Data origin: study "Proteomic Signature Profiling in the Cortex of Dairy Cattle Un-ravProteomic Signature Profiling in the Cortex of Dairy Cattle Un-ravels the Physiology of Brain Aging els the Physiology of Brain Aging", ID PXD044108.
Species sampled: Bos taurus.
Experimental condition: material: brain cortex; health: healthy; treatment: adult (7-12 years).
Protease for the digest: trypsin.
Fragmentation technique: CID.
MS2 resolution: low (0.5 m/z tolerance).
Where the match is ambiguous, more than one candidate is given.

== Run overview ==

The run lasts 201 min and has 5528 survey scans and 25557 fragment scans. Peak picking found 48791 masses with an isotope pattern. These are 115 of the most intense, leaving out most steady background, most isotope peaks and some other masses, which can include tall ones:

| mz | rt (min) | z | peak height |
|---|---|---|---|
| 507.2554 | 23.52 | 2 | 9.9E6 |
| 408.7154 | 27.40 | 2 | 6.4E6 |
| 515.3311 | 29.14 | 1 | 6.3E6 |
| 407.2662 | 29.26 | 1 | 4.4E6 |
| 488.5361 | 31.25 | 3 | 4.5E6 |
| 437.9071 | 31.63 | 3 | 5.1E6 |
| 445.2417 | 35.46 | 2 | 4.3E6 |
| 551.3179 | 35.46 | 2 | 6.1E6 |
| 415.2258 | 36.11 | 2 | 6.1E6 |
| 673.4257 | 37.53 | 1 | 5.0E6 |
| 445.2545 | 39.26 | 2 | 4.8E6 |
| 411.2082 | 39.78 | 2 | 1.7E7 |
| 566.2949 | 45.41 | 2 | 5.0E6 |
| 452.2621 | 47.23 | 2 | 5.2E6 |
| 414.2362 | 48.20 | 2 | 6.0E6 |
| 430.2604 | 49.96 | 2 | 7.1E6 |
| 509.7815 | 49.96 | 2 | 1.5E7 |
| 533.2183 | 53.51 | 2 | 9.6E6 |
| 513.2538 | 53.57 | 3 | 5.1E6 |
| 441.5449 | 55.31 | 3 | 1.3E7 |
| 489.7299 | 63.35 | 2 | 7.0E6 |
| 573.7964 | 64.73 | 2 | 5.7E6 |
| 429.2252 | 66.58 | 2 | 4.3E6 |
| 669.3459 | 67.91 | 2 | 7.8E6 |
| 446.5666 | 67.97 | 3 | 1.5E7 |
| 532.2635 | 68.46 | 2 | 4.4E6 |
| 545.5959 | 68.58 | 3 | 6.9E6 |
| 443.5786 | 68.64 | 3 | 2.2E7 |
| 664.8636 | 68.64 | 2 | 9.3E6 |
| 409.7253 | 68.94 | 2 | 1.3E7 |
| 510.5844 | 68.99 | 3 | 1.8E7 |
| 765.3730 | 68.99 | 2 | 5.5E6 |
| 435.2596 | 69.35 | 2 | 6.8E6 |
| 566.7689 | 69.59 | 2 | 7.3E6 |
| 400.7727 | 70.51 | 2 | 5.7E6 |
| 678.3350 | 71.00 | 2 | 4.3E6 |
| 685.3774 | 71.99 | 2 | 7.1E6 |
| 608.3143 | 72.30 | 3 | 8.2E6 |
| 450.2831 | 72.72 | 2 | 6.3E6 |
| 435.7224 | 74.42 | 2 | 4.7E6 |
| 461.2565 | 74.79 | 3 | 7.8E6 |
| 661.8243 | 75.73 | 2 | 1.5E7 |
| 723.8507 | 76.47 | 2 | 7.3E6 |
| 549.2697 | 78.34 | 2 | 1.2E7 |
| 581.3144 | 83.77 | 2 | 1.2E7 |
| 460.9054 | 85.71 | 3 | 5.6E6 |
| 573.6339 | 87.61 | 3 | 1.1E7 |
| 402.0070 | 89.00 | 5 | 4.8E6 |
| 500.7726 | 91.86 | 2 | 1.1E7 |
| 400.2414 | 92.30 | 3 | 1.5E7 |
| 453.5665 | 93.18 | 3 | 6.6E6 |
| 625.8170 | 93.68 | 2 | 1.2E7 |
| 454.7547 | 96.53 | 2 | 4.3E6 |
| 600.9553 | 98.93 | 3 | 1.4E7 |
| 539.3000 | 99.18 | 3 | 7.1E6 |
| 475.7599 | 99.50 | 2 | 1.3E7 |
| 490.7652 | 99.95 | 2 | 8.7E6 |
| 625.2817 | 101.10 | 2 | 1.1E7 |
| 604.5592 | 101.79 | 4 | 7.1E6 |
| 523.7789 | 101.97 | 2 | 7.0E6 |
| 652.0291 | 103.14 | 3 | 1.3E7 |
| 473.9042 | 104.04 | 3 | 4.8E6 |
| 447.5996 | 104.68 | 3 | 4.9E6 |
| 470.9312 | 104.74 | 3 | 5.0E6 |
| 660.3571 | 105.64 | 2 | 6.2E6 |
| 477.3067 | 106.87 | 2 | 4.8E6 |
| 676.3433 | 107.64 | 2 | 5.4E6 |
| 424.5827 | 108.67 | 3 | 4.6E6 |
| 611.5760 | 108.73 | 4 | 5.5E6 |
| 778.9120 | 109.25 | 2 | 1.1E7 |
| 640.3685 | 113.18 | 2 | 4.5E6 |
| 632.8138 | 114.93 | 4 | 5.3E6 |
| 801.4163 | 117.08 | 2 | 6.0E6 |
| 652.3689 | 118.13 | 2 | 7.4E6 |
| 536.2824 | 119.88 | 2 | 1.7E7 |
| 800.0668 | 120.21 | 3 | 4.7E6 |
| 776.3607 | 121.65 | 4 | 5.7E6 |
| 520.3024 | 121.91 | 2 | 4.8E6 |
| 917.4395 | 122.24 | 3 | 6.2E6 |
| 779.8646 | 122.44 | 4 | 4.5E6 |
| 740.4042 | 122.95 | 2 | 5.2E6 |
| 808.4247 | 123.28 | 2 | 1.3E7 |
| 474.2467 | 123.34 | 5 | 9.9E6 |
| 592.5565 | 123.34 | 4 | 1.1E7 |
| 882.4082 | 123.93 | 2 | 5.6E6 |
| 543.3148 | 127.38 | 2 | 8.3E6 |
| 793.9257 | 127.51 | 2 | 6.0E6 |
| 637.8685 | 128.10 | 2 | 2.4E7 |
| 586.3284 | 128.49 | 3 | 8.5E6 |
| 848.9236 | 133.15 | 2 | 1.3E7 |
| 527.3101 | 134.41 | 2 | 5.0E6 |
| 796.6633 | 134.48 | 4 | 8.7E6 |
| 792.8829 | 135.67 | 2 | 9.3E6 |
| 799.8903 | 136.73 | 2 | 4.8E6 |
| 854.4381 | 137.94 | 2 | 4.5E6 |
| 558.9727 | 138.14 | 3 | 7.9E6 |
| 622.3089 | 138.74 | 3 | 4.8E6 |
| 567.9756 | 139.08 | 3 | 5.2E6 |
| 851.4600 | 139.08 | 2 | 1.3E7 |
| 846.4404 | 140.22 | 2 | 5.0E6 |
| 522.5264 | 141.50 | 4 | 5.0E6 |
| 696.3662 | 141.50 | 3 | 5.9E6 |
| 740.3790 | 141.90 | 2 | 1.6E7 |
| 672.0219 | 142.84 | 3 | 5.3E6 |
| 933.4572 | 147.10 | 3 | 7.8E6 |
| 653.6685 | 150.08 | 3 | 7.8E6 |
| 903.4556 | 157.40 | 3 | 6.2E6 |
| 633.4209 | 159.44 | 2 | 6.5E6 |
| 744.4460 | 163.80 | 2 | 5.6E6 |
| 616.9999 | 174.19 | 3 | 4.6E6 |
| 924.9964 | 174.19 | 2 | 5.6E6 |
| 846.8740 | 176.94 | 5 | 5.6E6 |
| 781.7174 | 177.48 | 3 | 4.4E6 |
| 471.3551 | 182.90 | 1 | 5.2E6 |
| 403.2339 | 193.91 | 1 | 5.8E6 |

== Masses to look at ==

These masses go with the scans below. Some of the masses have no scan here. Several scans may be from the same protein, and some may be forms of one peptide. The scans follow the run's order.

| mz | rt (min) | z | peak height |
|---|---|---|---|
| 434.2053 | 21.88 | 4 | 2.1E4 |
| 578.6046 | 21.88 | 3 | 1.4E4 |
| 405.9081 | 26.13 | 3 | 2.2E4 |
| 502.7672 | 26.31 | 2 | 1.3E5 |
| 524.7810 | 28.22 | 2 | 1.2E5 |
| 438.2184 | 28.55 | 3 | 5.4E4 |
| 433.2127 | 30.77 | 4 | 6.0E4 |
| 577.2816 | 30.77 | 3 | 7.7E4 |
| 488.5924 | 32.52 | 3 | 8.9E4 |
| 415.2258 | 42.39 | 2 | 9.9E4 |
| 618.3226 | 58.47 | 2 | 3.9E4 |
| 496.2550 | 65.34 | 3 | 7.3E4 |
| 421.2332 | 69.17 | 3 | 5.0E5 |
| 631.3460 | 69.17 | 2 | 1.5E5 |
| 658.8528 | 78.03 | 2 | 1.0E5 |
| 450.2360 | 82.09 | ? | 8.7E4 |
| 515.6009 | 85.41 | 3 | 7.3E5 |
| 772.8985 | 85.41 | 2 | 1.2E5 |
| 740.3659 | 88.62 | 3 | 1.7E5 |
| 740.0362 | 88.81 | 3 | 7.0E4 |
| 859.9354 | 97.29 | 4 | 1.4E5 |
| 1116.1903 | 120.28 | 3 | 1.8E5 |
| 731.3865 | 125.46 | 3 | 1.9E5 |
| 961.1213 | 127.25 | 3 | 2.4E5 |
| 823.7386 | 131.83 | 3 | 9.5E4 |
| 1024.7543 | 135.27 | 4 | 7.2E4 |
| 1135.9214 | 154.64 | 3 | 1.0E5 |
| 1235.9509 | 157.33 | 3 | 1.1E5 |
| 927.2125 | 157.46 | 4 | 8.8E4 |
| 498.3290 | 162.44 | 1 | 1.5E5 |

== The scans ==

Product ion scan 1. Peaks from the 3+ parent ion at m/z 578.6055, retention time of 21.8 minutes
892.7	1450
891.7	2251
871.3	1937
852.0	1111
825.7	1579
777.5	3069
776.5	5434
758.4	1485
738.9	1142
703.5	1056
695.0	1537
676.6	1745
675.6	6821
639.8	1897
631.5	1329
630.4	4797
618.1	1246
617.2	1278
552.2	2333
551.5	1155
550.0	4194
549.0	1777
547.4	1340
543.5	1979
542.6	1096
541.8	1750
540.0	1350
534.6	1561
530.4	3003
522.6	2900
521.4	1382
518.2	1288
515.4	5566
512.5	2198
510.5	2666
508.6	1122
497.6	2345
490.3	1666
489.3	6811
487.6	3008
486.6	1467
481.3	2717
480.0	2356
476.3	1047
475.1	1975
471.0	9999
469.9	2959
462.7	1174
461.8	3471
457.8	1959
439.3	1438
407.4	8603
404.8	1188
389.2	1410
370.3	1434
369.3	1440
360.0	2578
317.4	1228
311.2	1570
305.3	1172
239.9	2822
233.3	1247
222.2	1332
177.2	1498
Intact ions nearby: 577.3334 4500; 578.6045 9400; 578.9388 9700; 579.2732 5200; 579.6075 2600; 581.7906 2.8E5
What each peak is: y4+ = 489.3; y6+ +GE = 675.6; y7+ +T = 776.5; y8+ +D = 891.7; y9++ +K = 510.5; y12++ +KEE = 703.5; y13++ +A = 738.9; b8++ = 480.0; b9++ +T = 530.4; b3-H2O+ = 311.2; b4-H2O+ = 439.3; b8-H2O++ = 471.0; b10-H2O++ = 550.0; y4+ isotope = 490.3; y6+ isotope = 676.6; y7+ isotope = 777.5; y8+ isotope = 892.7
Putative peptide: EQAKEEKDTGEENAR
How sure: almost certain, 99%
From: Microtubule-associated protein (MAP2, F1MEW3)

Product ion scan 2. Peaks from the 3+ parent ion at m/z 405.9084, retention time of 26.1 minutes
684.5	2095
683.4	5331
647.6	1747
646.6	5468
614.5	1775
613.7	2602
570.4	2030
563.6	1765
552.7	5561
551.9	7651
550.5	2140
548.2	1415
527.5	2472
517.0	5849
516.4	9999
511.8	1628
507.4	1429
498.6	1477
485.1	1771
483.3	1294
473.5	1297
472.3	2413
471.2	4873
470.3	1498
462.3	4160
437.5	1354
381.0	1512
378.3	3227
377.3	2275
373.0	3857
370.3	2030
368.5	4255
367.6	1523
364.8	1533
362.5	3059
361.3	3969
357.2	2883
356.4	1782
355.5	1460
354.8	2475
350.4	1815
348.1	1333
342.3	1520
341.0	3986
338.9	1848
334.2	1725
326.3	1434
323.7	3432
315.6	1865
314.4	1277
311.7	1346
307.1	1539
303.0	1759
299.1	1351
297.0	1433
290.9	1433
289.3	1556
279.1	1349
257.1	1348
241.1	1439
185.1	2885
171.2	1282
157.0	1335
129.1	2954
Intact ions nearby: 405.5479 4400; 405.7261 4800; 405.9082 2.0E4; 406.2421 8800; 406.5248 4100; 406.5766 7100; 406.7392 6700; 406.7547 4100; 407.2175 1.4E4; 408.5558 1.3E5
What each peak is: y3+ +VSR = 361.3; y4+ +T = 462.3; y6+ +PS = 646.6; y6++ = 323.7; y9++ +KKE = 516.4; y10++ +A = 551.9; y10+++ = 368.5; b2+ +IA = 185.1; b5+ +KKE = 570.4; b6++ +P = 334.2; y6+ isotope = 647.6
Putative peptide: IAKKEPSTVSR
How sure: almost certain, 99%
From: Microtubule-associated protein (MAP2, F1MEW3)

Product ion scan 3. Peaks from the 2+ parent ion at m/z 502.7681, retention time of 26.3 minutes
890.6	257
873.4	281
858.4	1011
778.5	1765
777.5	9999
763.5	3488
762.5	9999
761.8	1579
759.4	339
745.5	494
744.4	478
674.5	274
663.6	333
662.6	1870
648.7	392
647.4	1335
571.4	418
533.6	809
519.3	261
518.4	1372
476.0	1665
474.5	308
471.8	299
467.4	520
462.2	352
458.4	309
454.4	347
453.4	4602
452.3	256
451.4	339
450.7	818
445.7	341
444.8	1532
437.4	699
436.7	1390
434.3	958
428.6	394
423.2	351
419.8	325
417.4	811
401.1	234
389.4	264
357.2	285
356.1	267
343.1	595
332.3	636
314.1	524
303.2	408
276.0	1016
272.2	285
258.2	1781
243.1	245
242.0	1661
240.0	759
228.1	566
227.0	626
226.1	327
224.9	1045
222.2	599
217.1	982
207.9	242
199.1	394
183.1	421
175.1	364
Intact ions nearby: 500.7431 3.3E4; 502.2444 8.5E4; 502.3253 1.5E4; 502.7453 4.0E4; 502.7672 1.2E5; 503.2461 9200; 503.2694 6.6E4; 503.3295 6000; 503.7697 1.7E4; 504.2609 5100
What each peak is: y2+ +EK = 276.0; y4+ +SA = 434.3; y5+ +V = 533.6; y6+ +E = 662.6; y7+ +D = 777.5; y8++ +K = 453.4; b5+ = 571.4; b8+ +SAE = 858.4; y4-NH3+ = 417.4; y7-H2O+ = 759.4; y2-H2O+ or y5-H2O++ = 258.2; y6+ isotope = 663.6; y7+ isotope = 778.5
Putative peptide: VKDEVSAEK
How sure: almost certain, 99%
From: Microtubule-associated protein (MAP2, F1MEW3)

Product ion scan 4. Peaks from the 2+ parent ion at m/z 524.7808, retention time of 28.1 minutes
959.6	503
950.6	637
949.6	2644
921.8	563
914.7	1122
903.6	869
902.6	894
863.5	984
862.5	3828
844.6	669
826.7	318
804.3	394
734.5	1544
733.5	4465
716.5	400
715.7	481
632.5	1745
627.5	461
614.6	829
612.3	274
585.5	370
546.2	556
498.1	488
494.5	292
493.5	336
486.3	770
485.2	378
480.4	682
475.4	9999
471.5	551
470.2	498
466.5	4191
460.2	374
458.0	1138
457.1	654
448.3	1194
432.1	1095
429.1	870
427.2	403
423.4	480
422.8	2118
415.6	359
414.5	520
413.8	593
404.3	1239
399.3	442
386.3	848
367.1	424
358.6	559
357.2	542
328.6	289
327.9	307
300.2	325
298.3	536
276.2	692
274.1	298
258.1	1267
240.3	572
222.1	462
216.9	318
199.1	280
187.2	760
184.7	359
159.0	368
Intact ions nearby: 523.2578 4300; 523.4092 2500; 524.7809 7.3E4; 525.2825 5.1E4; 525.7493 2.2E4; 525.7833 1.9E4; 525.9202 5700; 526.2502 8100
What each peak is: y2+ +EK = 276.2; y3+ +K = 404.3; y5+ +EV = 632.5; y6+ +T = 733.5; y7+ +E = 862.5; y7++ = 432.1; y8+ +S = 949.6; y8++ = 475.4; b2+ +VS = 187.2; b5+ +ETE = 546.2; b8+ +VKE = 902.6; y2-H2O+ = 258.1; y3-H2O+ = 386.3; y4-NH3+ = 486.3; y7-H2O+ = 844.6; y7-H2O++ = 422.8; y8-H2O++ = 466.5; b3-H2O+ = 298.3; b4-H2O+ = 399.3; y6+ isotope = 734.5; y7+ isotope = 863.5; y8+ isotope = 950.6
Putative peptide: VSETEVKEK
How sure: almost certain, 99%
From: Microtubule-associated protein (MAP2, F1MEW3)

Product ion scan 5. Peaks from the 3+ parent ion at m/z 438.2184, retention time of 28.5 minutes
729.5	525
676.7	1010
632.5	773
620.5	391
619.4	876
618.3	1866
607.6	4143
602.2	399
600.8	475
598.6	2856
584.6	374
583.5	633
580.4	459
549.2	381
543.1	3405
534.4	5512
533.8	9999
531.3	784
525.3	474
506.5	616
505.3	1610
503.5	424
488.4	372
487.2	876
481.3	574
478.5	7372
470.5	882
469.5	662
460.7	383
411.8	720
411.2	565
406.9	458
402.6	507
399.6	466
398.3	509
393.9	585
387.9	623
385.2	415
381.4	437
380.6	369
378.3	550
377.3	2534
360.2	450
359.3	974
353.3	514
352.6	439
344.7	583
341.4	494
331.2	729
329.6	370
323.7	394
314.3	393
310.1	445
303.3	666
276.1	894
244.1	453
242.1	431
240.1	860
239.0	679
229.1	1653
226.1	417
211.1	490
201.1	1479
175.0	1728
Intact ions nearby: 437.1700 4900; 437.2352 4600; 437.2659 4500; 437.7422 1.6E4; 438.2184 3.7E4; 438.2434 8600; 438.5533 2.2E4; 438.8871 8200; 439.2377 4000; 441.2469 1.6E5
What each peak is: y3+ +PDK = 359.3; y4+ +Q = 487.2; y5+ +D = 602.2; y8++ +PQK = 478.5; y9++ +E = 543.1; y10++ +E = 607.6; b2+ +VE = 229.1; y9-H2O++ = 533.8; a2+ = 201.1
Putative peptide: VEEPQKDQPDK
How sure: almost certain, 99%
From: Microtubule-associated protein (MAP2, F1MEW3)

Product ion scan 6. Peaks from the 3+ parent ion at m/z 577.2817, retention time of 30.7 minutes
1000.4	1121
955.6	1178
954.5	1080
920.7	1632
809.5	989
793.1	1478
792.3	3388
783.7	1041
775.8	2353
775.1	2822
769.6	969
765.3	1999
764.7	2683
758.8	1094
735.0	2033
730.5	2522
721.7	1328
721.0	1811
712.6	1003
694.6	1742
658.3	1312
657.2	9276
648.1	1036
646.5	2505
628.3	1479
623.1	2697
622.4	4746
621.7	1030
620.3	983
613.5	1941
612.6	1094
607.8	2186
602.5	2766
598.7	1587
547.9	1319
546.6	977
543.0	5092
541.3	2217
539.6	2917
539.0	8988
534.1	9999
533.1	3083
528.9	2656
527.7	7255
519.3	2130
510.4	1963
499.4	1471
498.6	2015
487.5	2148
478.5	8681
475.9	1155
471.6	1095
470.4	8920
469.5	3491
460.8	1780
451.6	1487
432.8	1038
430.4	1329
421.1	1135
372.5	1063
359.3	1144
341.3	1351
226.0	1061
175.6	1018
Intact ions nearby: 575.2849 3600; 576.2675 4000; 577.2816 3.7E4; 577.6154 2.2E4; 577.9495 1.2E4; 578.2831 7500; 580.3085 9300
Against scan 5, this peptide measures about 417.19 Da heavier. Shared peaks include scan 5's y3+, y4+, y5+, y8++ and y9++. Shifted by that mass: scan 5's b2+ to 646.5 (b6+ here).
What each peak is: y3+ +PDK = 359.3; y4+ +Q = 487.5; y5+ +D = 602.5; y6+ +K = 730.5; y8+ +PQ = 955.6; y8++ = 478.5; y9++ +E = 543.0; y11++ +VE = 657.2; y12++ +K = 721.0; y13++ +S = 764.7; b6+ = 646.5; b11++ = 622.4; b13++ +QP = 735.0; b14++ +D = 792.3; y8-H2O++ or y4-H2O+ = 469.5
Putative peptide: DSSKVEEPQKDQPDK
How sure: almost certain, 99%
From: Microtubule-associated protein (MAP2, F1MEW3)

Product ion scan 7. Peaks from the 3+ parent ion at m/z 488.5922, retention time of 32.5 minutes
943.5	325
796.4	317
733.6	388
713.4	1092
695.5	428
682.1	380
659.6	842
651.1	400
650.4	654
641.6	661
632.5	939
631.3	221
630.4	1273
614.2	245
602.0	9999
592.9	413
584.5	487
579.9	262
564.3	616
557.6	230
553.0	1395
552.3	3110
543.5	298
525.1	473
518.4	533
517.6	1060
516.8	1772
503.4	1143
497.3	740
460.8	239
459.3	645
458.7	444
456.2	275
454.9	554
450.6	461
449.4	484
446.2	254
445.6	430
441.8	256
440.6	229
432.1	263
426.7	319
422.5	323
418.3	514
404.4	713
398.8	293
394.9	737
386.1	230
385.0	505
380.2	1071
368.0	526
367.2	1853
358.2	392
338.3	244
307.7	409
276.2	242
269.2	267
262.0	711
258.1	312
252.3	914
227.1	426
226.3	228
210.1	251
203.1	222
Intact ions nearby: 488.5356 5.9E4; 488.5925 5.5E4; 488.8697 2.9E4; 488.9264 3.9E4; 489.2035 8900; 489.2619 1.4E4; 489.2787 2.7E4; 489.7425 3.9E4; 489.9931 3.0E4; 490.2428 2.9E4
Against scan 4, the neutral mass is about 415.21 Da heavier. Recurring here: scan 4's y2+, y3+ and y5+.
What each peak is: y2+ +EK = 276.2; y3+ +K = 404.4; y4+ +V = 503.4; y4++ = 252.3; y5+ +E = 632.5; y6++ +T = 367.2; b12++ = 659.6; y11-H2O++ = 630.4; b7-H2O+ = 713.4
Putative peptide: EGTKVSETEVKEK
How sure: almost certain, 99%
From: Microtubule-associated protein (MAP2, F1MEW3)

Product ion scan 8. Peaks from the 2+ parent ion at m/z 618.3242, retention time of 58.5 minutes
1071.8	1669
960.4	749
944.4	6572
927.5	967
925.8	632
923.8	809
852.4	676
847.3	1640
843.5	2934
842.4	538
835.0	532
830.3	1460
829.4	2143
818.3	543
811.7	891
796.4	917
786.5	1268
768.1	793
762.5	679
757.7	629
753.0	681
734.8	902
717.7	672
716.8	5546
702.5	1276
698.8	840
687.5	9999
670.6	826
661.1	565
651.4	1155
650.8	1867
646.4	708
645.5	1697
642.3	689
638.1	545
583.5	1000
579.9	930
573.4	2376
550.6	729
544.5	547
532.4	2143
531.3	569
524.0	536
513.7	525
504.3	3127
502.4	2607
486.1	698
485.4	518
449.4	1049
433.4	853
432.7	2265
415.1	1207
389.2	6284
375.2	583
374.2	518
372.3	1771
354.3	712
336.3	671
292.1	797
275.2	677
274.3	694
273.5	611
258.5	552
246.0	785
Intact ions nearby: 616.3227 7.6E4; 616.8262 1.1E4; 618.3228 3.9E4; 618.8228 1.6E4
What each peak is: y3+ +NQK = 389.2; y4+ +I = 502.4; y5+ +A = 573.4; y6+ +N = 687.5; y7+ +V = 786.5; y8+ +G = 843.5; y9+ +T = 944.4; b2+ +QY = 292.1; b8+ = 847.3; y4-NH3+ = 485.4; y9-NH3+ = 927.5; b2-H2O+ = 274.3; b3-H2O+ = 375.2; b4-NH3+ = 433.4; b5-H2O+ = 531.3; b6-H2O+ = 645.5; b8-H2O+ = 829.4; b8-H2O+ isotope = 830.3
Putative peptide: QYTGVNAINQK
How sure: almost certain, 99%
From: Actin related protein 3B (ACTR3B, F1N6J8)

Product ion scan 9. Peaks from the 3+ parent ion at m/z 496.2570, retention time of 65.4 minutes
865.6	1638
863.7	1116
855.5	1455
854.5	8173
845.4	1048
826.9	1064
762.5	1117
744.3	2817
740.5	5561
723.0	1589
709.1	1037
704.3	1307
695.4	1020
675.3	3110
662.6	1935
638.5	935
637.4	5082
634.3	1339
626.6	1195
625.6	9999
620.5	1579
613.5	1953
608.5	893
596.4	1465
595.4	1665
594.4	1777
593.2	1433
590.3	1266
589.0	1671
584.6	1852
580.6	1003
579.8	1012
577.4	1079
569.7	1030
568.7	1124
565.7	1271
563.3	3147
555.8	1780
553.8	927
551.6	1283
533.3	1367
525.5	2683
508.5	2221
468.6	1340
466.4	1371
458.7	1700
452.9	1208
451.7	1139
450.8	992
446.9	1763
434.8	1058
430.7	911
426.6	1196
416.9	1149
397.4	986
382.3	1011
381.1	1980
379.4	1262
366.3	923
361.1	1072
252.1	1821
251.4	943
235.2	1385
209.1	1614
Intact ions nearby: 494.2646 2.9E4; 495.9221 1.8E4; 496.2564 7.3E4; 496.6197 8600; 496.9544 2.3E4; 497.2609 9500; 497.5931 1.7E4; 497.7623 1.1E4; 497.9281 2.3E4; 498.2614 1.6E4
What each peak is: no ion series assigned
Putative peptide: unknown

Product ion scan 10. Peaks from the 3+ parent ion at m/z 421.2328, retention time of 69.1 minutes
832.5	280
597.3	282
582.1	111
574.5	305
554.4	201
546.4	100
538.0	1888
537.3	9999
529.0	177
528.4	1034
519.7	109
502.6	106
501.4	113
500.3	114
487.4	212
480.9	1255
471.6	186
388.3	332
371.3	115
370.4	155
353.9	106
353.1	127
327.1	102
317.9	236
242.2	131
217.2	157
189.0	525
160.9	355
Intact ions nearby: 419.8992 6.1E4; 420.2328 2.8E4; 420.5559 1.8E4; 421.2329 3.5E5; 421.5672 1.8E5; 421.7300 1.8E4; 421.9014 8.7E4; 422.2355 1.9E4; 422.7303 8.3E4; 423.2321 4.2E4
What each peak is: y4+ = 487.4; y5+ +S = 574.5; y7+ +EE = 832.5; y8++ +K = 480.9; y9++ +I = 537.3; b2+ +GM = 189.0; y9-H2O++ = 528.4
Putative peptide: GMIKEESVQIK
How sure: almost certain, 99%
From: Microtubule-associated protein (MAP2, F1MEW3)

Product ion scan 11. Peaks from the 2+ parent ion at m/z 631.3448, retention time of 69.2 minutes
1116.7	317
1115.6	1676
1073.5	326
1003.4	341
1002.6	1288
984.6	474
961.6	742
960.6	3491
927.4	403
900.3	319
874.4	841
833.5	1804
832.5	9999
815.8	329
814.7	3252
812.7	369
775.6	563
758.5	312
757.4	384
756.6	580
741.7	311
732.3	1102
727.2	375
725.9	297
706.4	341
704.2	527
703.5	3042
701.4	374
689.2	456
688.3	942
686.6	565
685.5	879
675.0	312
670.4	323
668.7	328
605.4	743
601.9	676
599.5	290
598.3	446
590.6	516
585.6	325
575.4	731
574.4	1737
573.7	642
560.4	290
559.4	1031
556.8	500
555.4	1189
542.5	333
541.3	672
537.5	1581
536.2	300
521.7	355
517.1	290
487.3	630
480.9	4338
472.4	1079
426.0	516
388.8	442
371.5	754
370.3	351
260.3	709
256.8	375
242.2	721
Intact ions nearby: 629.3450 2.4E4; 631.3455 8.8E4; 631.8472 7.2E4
Same neutral mass as scan 10, in a different charge state and at about the same time. The peaks in common include that scan's y4+, y5+, y7+, y8++ and y9++.
What each peak is: y2+ +IK = 260.3; y4+ +VQ = 487.3; y5+ +S = 574.4; y6+ +E = 703.5; y7+ +E = 832.5; y8+ +K = 960.6; y8++ = 480.9; y9++ +I = 537.5; b5+ = 559.4; b6+ +E = 688.3; b7+ +S = 775.6; b8+ +V = 874.4; b9+ +Q = 1002.6; b10+ +I = 1115.6; y2-H2O+ = 242.2; y3-H2O+ = 370.3; y6-H2O+ = 685.5; b5-H2O+ = 541.3; b6-H2O+ = 670.4; b9-H2O+ = 984.6; b5+ isotope = 560.4; y5+ isotope = 575.4; b6+ isotope = 689.2; y7+ isotope = 833.5; y8+ isotope = 961.6; b9+ isotope = 1003.4; b10+ isotope = 1116.7
Putative peptide: GMIKEESVQIK
How sure: almost certain, 99%
From: Microtubule-associated protein (MAP2, F1MEW3)

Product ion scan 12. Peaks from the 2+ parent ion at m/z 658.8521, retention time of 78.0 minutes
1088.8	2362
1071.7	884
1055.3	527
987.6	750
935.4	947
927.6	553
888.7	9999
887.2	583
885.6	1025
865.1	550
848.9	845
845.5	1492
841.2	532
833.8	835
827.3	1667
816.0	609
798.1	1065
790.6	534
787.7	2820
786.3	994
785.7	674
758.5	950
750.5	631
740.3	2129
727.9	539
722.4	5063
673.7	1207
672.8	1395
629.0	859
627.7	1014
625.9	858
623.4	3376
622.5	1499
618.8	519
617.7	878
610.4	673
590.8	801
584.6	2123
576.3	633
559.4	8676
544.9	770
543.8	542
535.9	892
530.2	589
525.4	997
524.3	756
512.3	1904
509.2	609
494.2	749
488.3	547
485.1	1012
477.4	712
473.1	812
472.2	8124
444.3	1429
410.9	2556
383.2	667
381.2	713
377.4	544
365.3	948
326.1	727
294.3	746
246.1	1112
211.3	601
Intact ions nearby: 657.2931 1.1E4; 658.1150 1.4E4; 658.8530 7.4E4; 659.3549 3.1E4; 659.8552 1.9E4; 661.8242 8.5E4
What each peak is: y2+ +VK = 246.1; y4+ +PE = 472.2; y5+ +S = 559.4; y7+ +EV = 787.7; y8+ +T = 888.7; y9+ +V = 987.6; y10+ +T = 1088.8; y10++ = 544.9; b5+ = 530.2; b7+ +EV = 758.5; b8+ +S = 845.5; b10+ +PE = 1071.7; b2-H2O+ = 211.3; b5-H2O+ = 512.3; y4+ isotope = 473.1
Putative peptide: EVTVTEVSPEVK
How sure: almost certain, 99%
From: Microtubule-associated protein (MAP2, F1MEW3)

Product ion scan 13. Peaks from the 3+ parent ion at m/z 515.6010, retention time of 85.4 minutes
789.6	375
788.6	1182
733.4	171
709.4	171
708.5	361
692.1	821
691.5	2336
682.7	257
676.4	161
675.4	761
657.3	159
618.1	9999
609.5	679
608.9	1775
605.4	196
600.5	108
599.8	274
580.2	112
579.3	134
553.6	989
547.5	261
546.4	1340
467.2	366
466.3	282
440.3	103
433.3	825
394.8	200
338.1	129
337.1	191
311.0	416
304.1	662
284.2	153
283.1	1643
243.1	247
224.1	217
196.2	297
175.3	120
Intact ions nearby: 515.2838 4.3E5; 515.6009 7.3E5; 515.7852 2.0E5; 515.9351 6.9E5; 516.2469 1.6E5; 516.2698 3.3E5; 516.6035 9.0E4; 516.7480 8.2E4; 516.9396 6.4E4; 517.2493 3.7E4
What each peak is: y6+ = 733.4; y10++ = 553.6; y11++ +E = 618.1; b2+ +YF = 311.0; b10++ = 599.8; y11-H2O++ = 608.9; a2+ or y7+++ = 283.1
Putative peptide: YFETSALKEEVTK
How sure: almost certain, 99%
From: Microtubule-associated protein (MAP2, F1MEW3)

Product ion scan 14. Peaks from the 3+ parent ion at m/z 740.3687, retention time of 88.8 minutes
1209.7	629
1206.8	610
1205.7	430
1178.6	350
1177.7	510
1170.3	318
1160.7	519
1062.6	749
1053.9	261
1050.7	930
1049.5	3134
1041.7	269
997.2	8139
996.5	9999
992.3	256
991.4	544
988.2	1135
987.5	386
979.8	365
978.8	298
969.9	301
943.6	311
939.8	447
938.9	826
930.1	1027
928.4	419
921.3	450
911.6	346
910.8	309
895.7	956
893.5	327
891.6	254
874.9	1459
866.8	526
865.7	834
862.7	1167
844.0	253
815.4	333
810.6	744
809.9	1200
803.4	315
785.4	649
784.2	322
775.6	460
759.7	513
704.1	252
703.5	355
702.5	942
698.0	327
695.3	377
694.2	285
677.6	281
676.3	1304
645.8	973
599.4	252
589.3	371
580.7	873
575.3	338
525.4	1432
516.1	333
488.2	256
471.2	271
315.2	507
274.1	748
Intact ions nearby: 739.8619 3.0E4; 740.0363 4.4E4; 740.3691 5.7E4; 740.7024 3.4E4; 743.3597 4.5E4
What each peak is: y9+ = 1049.5; y9++ = 525.4; y10+ +Q = 1177.7; y10++ = 589.3; y11++ +I = 645.8; y14++ +TNI = 809.9; y15++ +E = 874.9; y16++ +E = 938.9; y17++ +D = 996.5; b4+ = 471.2; b7+ +ETN = 815.4; b8+ +I = 928.4; b9+ +I = 1041.7; y16-H2O++ = 930.1; y10-H2O++ or y10-NH3++ = 580.7; y12++ or y18+++ = 702.5; y15-H2O++ or y7+ = 865.7; y9+ isotope = 1050.7; y10+ isotope = 1178.6
Putative peptide: LIDEETNIIQPSTEHTYSK isolated at M+1
How sure: highly likely, 90%
From: Microtubule-associated protein (MAP2, F1MEW3)

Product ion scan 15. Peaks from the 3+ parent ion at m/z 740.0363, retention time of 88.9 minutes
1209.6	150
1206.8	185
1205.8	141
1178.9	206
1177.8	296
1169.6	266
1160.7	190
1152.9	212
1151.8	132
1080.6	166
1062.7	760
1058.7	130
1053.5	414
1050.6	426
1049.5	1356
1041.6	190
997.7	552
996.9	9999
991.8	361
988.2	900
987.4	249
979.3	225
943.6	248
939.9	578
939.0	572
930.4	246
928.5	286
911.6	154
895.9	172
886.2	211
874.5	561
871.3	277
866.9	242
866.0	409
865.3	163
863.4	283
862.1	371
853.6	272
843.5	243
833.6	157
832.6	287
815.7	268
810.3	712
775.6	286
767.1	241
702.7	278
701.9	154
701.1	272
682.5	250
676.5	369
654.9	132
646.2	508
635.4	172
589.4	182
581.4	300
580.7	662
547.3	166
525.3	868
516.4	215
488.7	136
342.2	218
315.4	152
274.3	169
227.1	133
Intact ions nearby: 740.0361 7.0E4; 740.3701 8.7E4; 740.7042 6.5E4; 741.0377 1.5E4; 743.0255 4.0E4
What each peak is: y9+ = 1049.5; y9++ = 525.3; y15++ = 874.5; y16++ +E = 939.0; y17++ +D = 996.9; b3+ +LID = 342.2; b8+ = 928.5; b9+ +I = 1041.6; b10+ +Q = 1169.6; y9+ isotope = 1050.6
Putative peptide: LIDEETNIIQPSTEHTYSK
How sure: almost certain, 99%
From: Microtubule-associated protein (MAP2, F1MEW3)

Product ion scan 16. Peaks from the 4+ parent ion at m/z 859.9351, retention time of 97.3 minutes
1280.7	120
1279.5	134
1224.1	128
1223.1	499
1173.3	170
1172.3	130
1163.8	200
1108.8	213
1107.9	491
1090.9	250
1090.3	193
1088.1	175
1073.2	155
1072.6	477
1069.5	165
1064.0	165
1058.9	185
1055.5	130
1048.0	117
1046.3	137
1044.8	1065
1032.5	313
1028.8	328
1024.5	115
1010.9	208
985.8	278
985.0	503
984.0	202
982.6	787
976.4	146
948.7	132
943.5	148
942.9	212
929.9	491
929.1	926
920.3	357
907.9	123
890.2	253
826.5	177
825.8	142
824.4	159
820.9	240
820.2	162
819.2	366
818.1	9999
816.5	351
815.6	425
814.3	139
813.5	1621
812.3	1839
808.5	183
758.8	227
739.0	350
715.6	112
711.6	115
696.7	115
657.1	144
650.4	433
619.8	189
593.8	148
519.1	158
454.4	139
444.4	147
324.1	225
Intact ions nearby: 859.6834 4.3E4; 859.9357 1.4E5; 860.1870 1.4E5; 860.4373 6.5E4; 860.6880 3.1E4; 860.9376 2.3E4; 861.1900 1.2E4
What each peak is: y9+ = 815.6; y13++ = 650.4; y16++ +PPE = 812.3; y18++ +PH = 929.1; y21++ +SAQ[Deamidated] = 1072.6; y22++ +A = 1107.9; y24++ +TE = 1223.1; y29+++ = 982.6; y30+++ +W = 1044.8
Putative peptide: APHWTSAQLTEASAQ[Deamidated]PHPPEIKDQGGAGEGLVR
How sure: more likely than not, 80%
Other candidates: APHWTSAQLTEASAQPHPPEIKDQGGAGEGLVR isolated at M+1, less likely, 10%
From: Microtubule-associated protein (MAP2, F1MEW3)

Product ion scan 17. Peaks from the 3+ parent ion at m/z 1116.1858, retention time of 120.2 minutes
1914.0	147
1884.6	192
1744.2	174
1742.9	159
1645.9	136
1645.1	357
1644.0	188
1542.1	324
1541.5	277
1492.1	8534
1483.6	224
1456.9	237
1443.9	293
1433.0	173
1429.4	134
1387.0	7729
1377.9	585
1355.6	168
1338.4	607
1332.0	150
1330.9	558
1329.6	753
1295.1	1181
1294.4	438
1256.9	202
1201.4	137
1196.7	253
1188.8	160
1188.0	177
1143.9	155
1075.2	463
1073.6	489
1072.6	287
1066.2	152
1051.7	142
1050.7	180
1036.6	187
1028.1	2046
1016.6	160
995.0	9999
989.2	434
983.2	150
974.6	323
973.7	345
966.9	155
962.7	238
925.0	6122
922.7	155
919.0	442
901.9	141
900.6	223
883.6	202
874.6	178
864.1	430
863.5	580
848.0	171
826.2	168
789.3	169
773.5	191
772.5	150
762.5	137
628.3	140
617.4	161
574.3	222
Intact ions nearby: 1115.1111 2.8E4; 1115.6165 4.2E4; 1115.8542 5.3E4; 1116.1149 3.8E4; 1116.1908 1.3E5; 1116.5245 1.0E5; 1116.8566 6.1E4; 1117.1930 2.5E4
What each peak is: y20++ = 1075.2; y24++ = 1295.1; y25++ +S = 1338.4; y26++ +P = 1387.0; y26+++ = 925.0; y27++ +L = 1443.9; y28++ +P = 1492.1; y28+++ = 995.0; y29+++ +V = 1028.1; b5+ = 574.3; b21++ = 1073.6; y25-H2O++ = 1329.6
Putative peptide: YTVPLPSPVQ[Deamidated]DSENLSGESGSFYEGTDDKAR
How sure: about even, 55%
Other candidates: YTVPLPSPVQDSEN[Deamidated]LSGESGSFYEGTDDKAR, less likely, 10%; YTVPLPSPVQDSENLSGESGSFYEGTDDKAR isolated at M+1, less likely, 10%
From: Microtubule-associated protein (MAP2, F1MEW3), if the peptide is right

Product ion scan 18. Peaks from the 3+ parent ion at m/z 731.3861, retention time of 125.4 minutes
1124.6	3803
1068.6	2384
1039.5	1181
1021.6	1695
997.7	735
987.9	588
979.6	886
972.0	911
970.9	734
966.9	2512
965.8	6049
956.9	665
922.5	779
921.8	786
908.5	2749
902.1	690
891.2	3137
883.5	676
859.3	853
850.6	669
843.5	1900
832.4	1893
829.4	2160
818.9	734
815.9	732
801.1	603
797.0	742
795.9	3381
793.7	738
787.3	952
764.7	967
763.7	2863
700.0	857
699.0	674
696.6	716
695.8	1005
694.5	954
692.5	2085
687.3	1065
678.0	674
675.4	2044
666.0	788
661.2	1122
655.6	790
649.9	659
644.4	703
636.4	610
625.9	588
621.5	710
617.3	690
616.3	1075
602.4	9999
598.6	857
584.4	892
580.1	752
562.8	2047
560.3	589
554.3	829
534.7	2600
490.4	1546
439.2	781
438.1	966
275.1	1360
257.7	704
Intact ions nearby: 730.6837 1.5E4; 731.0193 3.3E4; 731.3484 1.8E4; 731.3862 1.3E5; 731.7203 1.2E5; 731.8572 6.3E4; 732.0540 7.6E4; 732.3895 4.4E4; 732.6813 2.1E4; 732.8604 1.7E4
What each peak is: y2+ +QK = 275.1; y5+ +PDD = 602.4; y7+ +LQ = 843.5; y10+ +PAL = 1124.6; y10++ = 562.8; y11++ +A = 598.6; b6+ = 621.5; b7+ +A = 692.5; b9+ +AS = 850.6; b10+ +F = 997.7; b11+ +A = 1068.6; b11++ = 534.7; b14++ +PAL = 675.4; b16++ +LQ = 795.9; b18++ +PD = 902.1; y5-H2O+ = 584.4; b9-H2O+ = 832.4; b10-H2O+ = 979.6; b10-H2O++ = 490.4
Putative peptide: HEIVAAAASFAPALLQPDDQK
How sure: almost certain, 99%
From: Microtubule-associated protein (MAP2, F1MEW3)

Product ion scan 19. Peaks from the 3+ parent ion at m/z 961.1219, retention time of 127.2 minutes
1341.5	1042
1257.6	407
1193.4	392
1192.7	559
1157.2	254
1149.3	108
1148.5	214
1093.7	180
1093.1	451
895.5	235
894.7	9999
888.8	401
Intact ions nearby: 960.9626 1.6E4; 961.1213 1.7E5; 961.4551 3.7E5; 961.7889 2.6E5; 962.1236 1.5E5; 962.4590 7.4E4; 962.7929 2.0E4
What each peak is: y18++ = 1093.1; y19++ +Q = 1157.2; y20++ +A = 1192.7; y23++ +PAE = 1341.5; y23+++ = 894.7
Putative peptide: AEPAEAQSEEEEIEAQGEYDKLLFR
How sure: about even, 60%
From: Microtubule-associated protein (MAP2, F1MEW3), if the peptide is right

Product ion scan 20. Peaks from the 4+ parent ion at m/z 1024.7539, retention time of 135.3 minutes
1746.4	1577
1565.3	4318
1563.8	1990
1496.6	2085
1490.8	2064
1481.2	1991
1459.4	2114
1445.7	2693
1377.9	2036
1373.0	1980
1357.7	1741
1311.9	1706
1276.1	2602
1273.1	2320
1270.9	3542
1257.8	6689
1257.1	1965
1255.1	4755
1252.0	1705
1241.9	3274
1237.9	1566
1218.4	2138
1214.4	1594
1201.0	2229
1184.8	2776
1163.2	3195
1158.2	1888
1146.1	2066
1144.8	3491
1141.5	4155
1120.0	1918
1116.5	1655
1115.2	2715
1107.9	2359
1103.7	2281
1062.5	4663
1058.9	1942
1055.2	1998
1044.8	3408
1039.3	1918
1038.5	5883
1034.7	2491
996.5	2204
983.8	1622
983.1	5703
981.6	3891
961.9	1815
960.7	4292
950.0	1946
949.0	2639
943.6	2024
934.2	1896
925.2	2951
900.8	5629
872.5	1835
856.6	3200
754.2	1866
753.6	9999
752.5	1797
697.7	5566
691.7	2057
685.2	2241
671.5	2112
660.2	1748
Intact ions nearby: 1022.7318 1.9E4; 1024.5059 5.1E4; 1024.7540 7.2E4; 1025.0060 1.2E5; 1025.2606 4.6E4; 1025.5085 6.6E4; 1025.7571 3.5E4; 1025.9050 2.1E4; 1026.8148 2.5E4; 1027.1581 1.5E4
What each peak is: y7+ = 753.6; y9+ +TE = 983.8; y20++ = 1055.2; y21++ +E = 1120.0; y34+++ = 1270.9; b9+ = 1062.5; b18++ = 1044.8; b24++ = 1357.7; b22-H2O++ = 1241.9
Putative peptide: ADVQMEFIQPPKEESQETPDISITPSDVTEPLPEAAR isolated at M+1
How sure: highly likely, 90%
From: Microtubule-associated protein (MAP2, F1MEW3)

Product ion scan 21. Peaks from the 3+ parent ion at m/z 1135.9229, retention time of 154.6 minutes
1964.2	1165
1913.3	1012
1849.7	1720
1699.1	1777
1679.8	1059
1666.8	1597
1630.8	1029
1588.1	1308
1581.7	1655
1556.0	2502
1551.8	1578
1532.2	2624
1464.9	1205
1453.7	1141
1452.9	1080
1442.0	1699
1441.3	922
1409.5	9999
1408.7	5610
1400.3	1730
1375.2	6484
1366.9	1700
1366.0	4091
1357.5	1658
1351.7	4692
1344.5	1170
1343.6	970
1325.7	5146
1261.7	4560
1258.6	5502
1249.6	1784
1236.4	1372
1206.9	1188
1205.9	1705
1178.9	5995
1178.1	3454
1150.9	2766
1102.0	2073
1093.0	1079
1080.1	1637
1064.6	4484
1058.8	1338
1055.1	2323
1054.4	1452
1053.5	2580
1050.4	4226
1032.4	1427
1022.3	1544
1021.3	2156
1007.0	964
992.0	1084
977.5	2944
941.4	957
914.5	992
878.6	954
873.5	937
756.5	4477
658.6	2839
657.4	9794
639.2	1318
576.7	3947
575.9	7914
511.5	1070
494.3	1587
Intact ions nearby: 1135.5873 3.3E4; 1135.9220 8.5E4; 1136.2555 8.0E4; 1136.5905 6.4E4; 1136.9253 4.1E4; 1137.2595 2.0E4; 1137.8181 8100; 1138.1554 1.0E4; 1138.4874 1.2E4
What each peak is: y7+ = 657.4; y8+ +V = 756.5; y11+ +PTV = 1053.5; y12+ +P = 1150.9; y12++ = 575.9; y14+ +YQ = 1442.0; y19++ = 977.5; y21++ +GF = 1080.1; y23++ +PT = 1178.9; y24++ +C[Carbamidomethyl] = 1258.6; y25++ +W = 1351.7; y26++ +D = 1409.5; y28++ +FV = 1532.2; b8+ = 1050.4; b14+ = 1679.8; b18++ = 1064.6; b23++ = 1325.7; b24++ +V = 1375.2; b30++ = 1630.8; y13-NH3+ = 1261.7; y24-H2O++ = 1249.6; y26-H2O++ = 1400.3; b7-NH3+ = 873.5; b8-H2O+ = 1032.4; y7+ isotope = 658.6; y11+ isotope = 1054.4
Putative peptide: TIQFVDWC[Carbamidomethyl]PTGFKVGIN[Deamidated]YQPPTVVPGGDLAK
How sure: more likely than not, 65%
Other candidates: TIQFVDWC[Carbamidomethyl]PTGFKVGINYQ[Deamidated]PPTVVPGGDLAK, less likely, 5%
From: Tubulin alpha-1D chain (TUBA1D, Q2HJ86) (or a close relative), if the peptide is right

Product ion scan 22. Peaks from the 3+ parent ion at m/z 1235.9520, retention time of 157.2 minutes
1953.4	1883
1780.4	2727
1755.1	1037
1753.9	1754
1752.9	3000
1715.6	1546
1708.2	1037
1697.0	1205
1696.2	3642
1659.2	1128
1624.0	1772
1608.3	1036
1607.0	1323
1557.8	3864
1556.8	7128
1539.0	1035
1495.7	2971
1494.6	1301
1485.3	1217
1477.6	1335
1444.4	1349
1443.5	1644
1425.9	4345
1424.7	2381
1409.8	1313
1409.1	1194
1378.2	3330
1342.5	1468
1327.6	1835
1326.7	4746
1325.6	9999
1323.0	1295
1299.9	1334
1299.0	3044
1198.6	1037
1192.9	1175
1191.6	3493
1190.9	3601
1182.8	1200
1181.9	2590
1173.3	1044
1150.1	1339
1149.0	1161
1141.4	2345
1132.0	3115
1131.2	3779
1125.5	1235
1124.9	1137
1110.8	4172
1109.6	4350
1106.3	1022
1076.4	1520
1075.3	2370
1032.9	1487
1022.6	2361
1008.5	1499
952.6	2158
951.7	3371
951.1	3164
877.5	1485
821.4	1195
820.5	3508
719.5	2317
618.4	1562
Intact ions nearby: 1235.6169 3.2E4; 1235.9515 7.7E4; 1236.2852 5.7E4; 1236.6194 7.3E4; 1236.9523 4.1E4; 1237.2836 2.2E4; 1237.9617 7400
What each peak is: y5+ = 618.4; y6+ +T = 719.5; y7+ +T = 820.5; y9+ +AM = 1022.6; y10+ +S = 1109.6; y12+ +TD = 1325.6; y13+ +V = 1424.7; y14+ +A = 1495.7; y21++ = 1149.0; y22++ +S = 1192.9; y31++ = 1696.2; y31+++ = 1131.2; b13+ = 1409.8; b14+ +F = 1556.8; b16+ +PV = 1752.9; b20++ = 1106.3; b22++ +AV = 1190.9; b24++ +TD = 1299.0; b28++ = 1494.6; b33++ = 1780.4; y26-H2O++ = 1425.9; b28-H2O++ = 1485.3; y25++ or b26++ = 1378.2; y12+ isotope = 1326.7; b14+ isotope = 1557.8
Putative peptide: GQEPPTDILKQDSFPVSLEQ[Deamidated]AVTDSAMTTQTLEK
How sure: about even, 40%
Other candidates: GQ[Deamidated]EPPTDILKQDSFPVSLEQAVTDSAMTTQTLEK, less likely, 20%; GQEPPTDILKQ[Deamidated]DSFPVSLEQAVTDSAMTTQTLEK, less likely, 15%
From: Microtubule-associated protein (MAP2, F1MEW3), if the peptide is right

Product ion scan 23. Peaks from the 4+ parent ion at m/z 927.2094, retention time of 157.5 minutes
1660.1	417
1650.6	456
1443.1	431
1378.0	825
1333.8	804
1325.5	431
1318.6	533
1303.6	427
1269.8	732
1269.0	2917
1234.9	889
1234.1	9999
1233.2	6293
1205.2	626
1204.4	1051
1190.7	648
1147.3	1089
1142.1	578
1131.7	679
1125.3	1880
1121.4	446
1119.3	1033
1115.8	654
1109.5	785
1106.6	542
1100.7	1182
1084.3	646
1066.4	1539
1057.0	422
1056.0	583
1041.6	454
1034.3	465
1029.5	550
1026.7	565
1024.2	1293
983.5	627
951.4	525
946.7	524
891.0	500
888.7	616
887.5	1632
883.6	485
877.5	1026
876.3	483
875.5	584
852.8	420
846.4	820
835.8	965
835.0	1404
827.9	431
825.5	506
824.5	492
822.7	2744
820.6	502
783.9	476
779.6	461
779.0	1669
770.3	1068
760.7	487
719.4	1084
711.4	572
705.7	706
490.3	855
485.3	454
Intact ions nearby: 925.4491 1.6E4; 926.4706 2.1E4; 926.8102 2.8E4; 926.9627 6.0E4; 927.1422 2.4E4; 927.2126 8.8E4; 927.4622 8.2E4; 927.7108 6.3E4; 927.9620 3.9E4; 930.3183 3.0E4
What each peak is: y4+ = 490.3; y6+ +TQ = 719.4; y10+ = 1109.5; y12+ +TD = 1325.5; b14++ = 779.0; b19++ = 1041.6; y29+++ or y20-H2O++ = 1066.4; y25++ or b26++ = 1378.0
Putative peptide: GQEPPTDILKQDSFPVSLEQAVTDSAMTTQTLEK isolated at M+1
How sure: less likely, 30%
Other candidates: GQEPPTDILKQDSFPVSLEQ[Deamidated]AVTDSAMTTQTLEK, less likely, 25%; GQEPPTDILKQ[Deamidated]DSFPVSLEQAVTDSAMTTQTLEK, less likely, 15%; GQ[Deamidated]EPPTDILKQDSFPVSLEQAVTDSAMTTQTLEK, less likely, 15%
From: Microtubule-associated protein (MAP2, F1MEW3)

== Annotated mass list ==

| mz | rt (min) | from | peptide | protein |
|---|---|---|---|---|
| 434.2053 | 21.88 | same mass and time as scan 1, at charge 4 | EQAKEEKDTGEENAR | MAP2 |
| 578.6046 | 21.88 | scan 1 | EQAKEEKDTGEENAR | MAP2 |
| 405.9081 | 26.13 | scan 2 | IAKKEPSTVSR | MAP2 |
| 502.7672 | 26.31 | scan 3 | VKDEVSAEK | MAP2 |
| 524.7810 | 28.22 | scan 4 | VSETEVKEK | MAP2 |
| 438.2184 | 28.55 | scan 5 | VEEPQKDQPDK | MAP2 |
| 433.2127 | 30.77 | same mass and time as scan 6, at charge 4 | DSSKVEEPQKDQPDK | MAP2 |
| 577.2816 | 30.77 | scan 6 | DSSKVEEPQKDQPDK | MAP2 |
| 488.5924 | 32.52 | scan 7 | EGTKVSETEVKEK | MAP2 |
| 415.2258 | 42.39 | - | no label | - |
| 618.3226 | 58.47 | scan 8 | QYTGVNAINQK | ACTR3B |
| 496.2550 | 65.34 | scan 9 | no label | - |
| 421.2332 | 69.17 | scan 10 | GMIKEESVQIK | MAP2 |
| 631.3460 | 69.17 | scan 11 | GMIKEESVQIK | MAP2 |
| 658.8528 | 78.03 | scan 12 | EVTVTEVSPEVK | MAP2 |
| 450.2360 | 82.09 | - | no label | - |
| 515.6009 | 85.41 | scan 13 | YFETSALKEEVTK | MAP2 |
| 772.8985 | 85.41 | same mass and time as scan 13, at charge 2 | YFETSALKEEVTK | MAP2 |
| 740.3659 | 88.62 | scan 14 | LIDEETNIIQPSTEHTYSK isolated at M+1 | MAP2 |
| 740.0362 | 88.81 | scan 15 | LIDEETNIIQPSTEHTYSK | MAP2 |
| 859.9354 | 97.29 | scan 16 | APHWTSAQLTEASAQ[Deamidated]PHPPEIKDQGGAGEGLVR (uncertain) | MAP2 |
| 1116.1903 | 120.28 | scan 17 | YTVPLPSPVQ[Deamidated]DSENLSGESGSFYEGTDDKAR (uncertain) | MAP2, if the peptide is right |
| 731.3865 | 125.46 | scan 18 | HEIVAAAASFAPALLQPDDQK | MAP2 |
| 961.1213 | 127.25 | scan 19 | AEPAEAQSEEEEIEAQGEYDKLLFR (uncertain) | MAP2, if the peptide is right |
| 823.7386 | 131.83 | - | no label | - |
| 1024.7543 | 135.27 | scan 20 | ADVQMEFIQPPKEESQETPDISITPSDVTEPLPEAAR isolated at M+1 | MAP2 |
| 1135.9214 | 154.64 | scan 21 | TIQFVDWC[Carbamidomethyl]PTGFKVGIN[Deamidated]YQPPTVVPGGDLAK (uncertain) | TUBA1D (or a close relative), if the peptide is right |
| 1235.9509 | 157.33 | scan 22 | GQEPPTDILKQDSFPVSLEQ[Deamidated]AVTDSAMTTQTLEK (only a guess) | MAP2, if the peptide is right |
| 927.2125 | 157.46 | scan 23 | GQEPPTDILKQDSFPVSLEQAVTDSAMTTQTLEK isolated at M+1 (modification uncertain) | MAP2 |
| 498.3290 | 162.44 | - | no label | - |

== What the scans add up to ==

- Scans 1, 2, 3, 4, 5, 6, 7, 10, 11, 12, 13, 14, 15, 16, 18, 20 and 23: 15 peptides of Microtubule-associated protein (MAP2, F1MEW3). These scans cover residues 11-43, 298-309, 496-516, 529-543, 578-588, 630-648, 653-686, 740-752, 935-949, 1093-1101, 1276-1288, 1365-1401 and 1620-1630 of its 2001 residues. Scans 17, 19 and 22 may belong here too.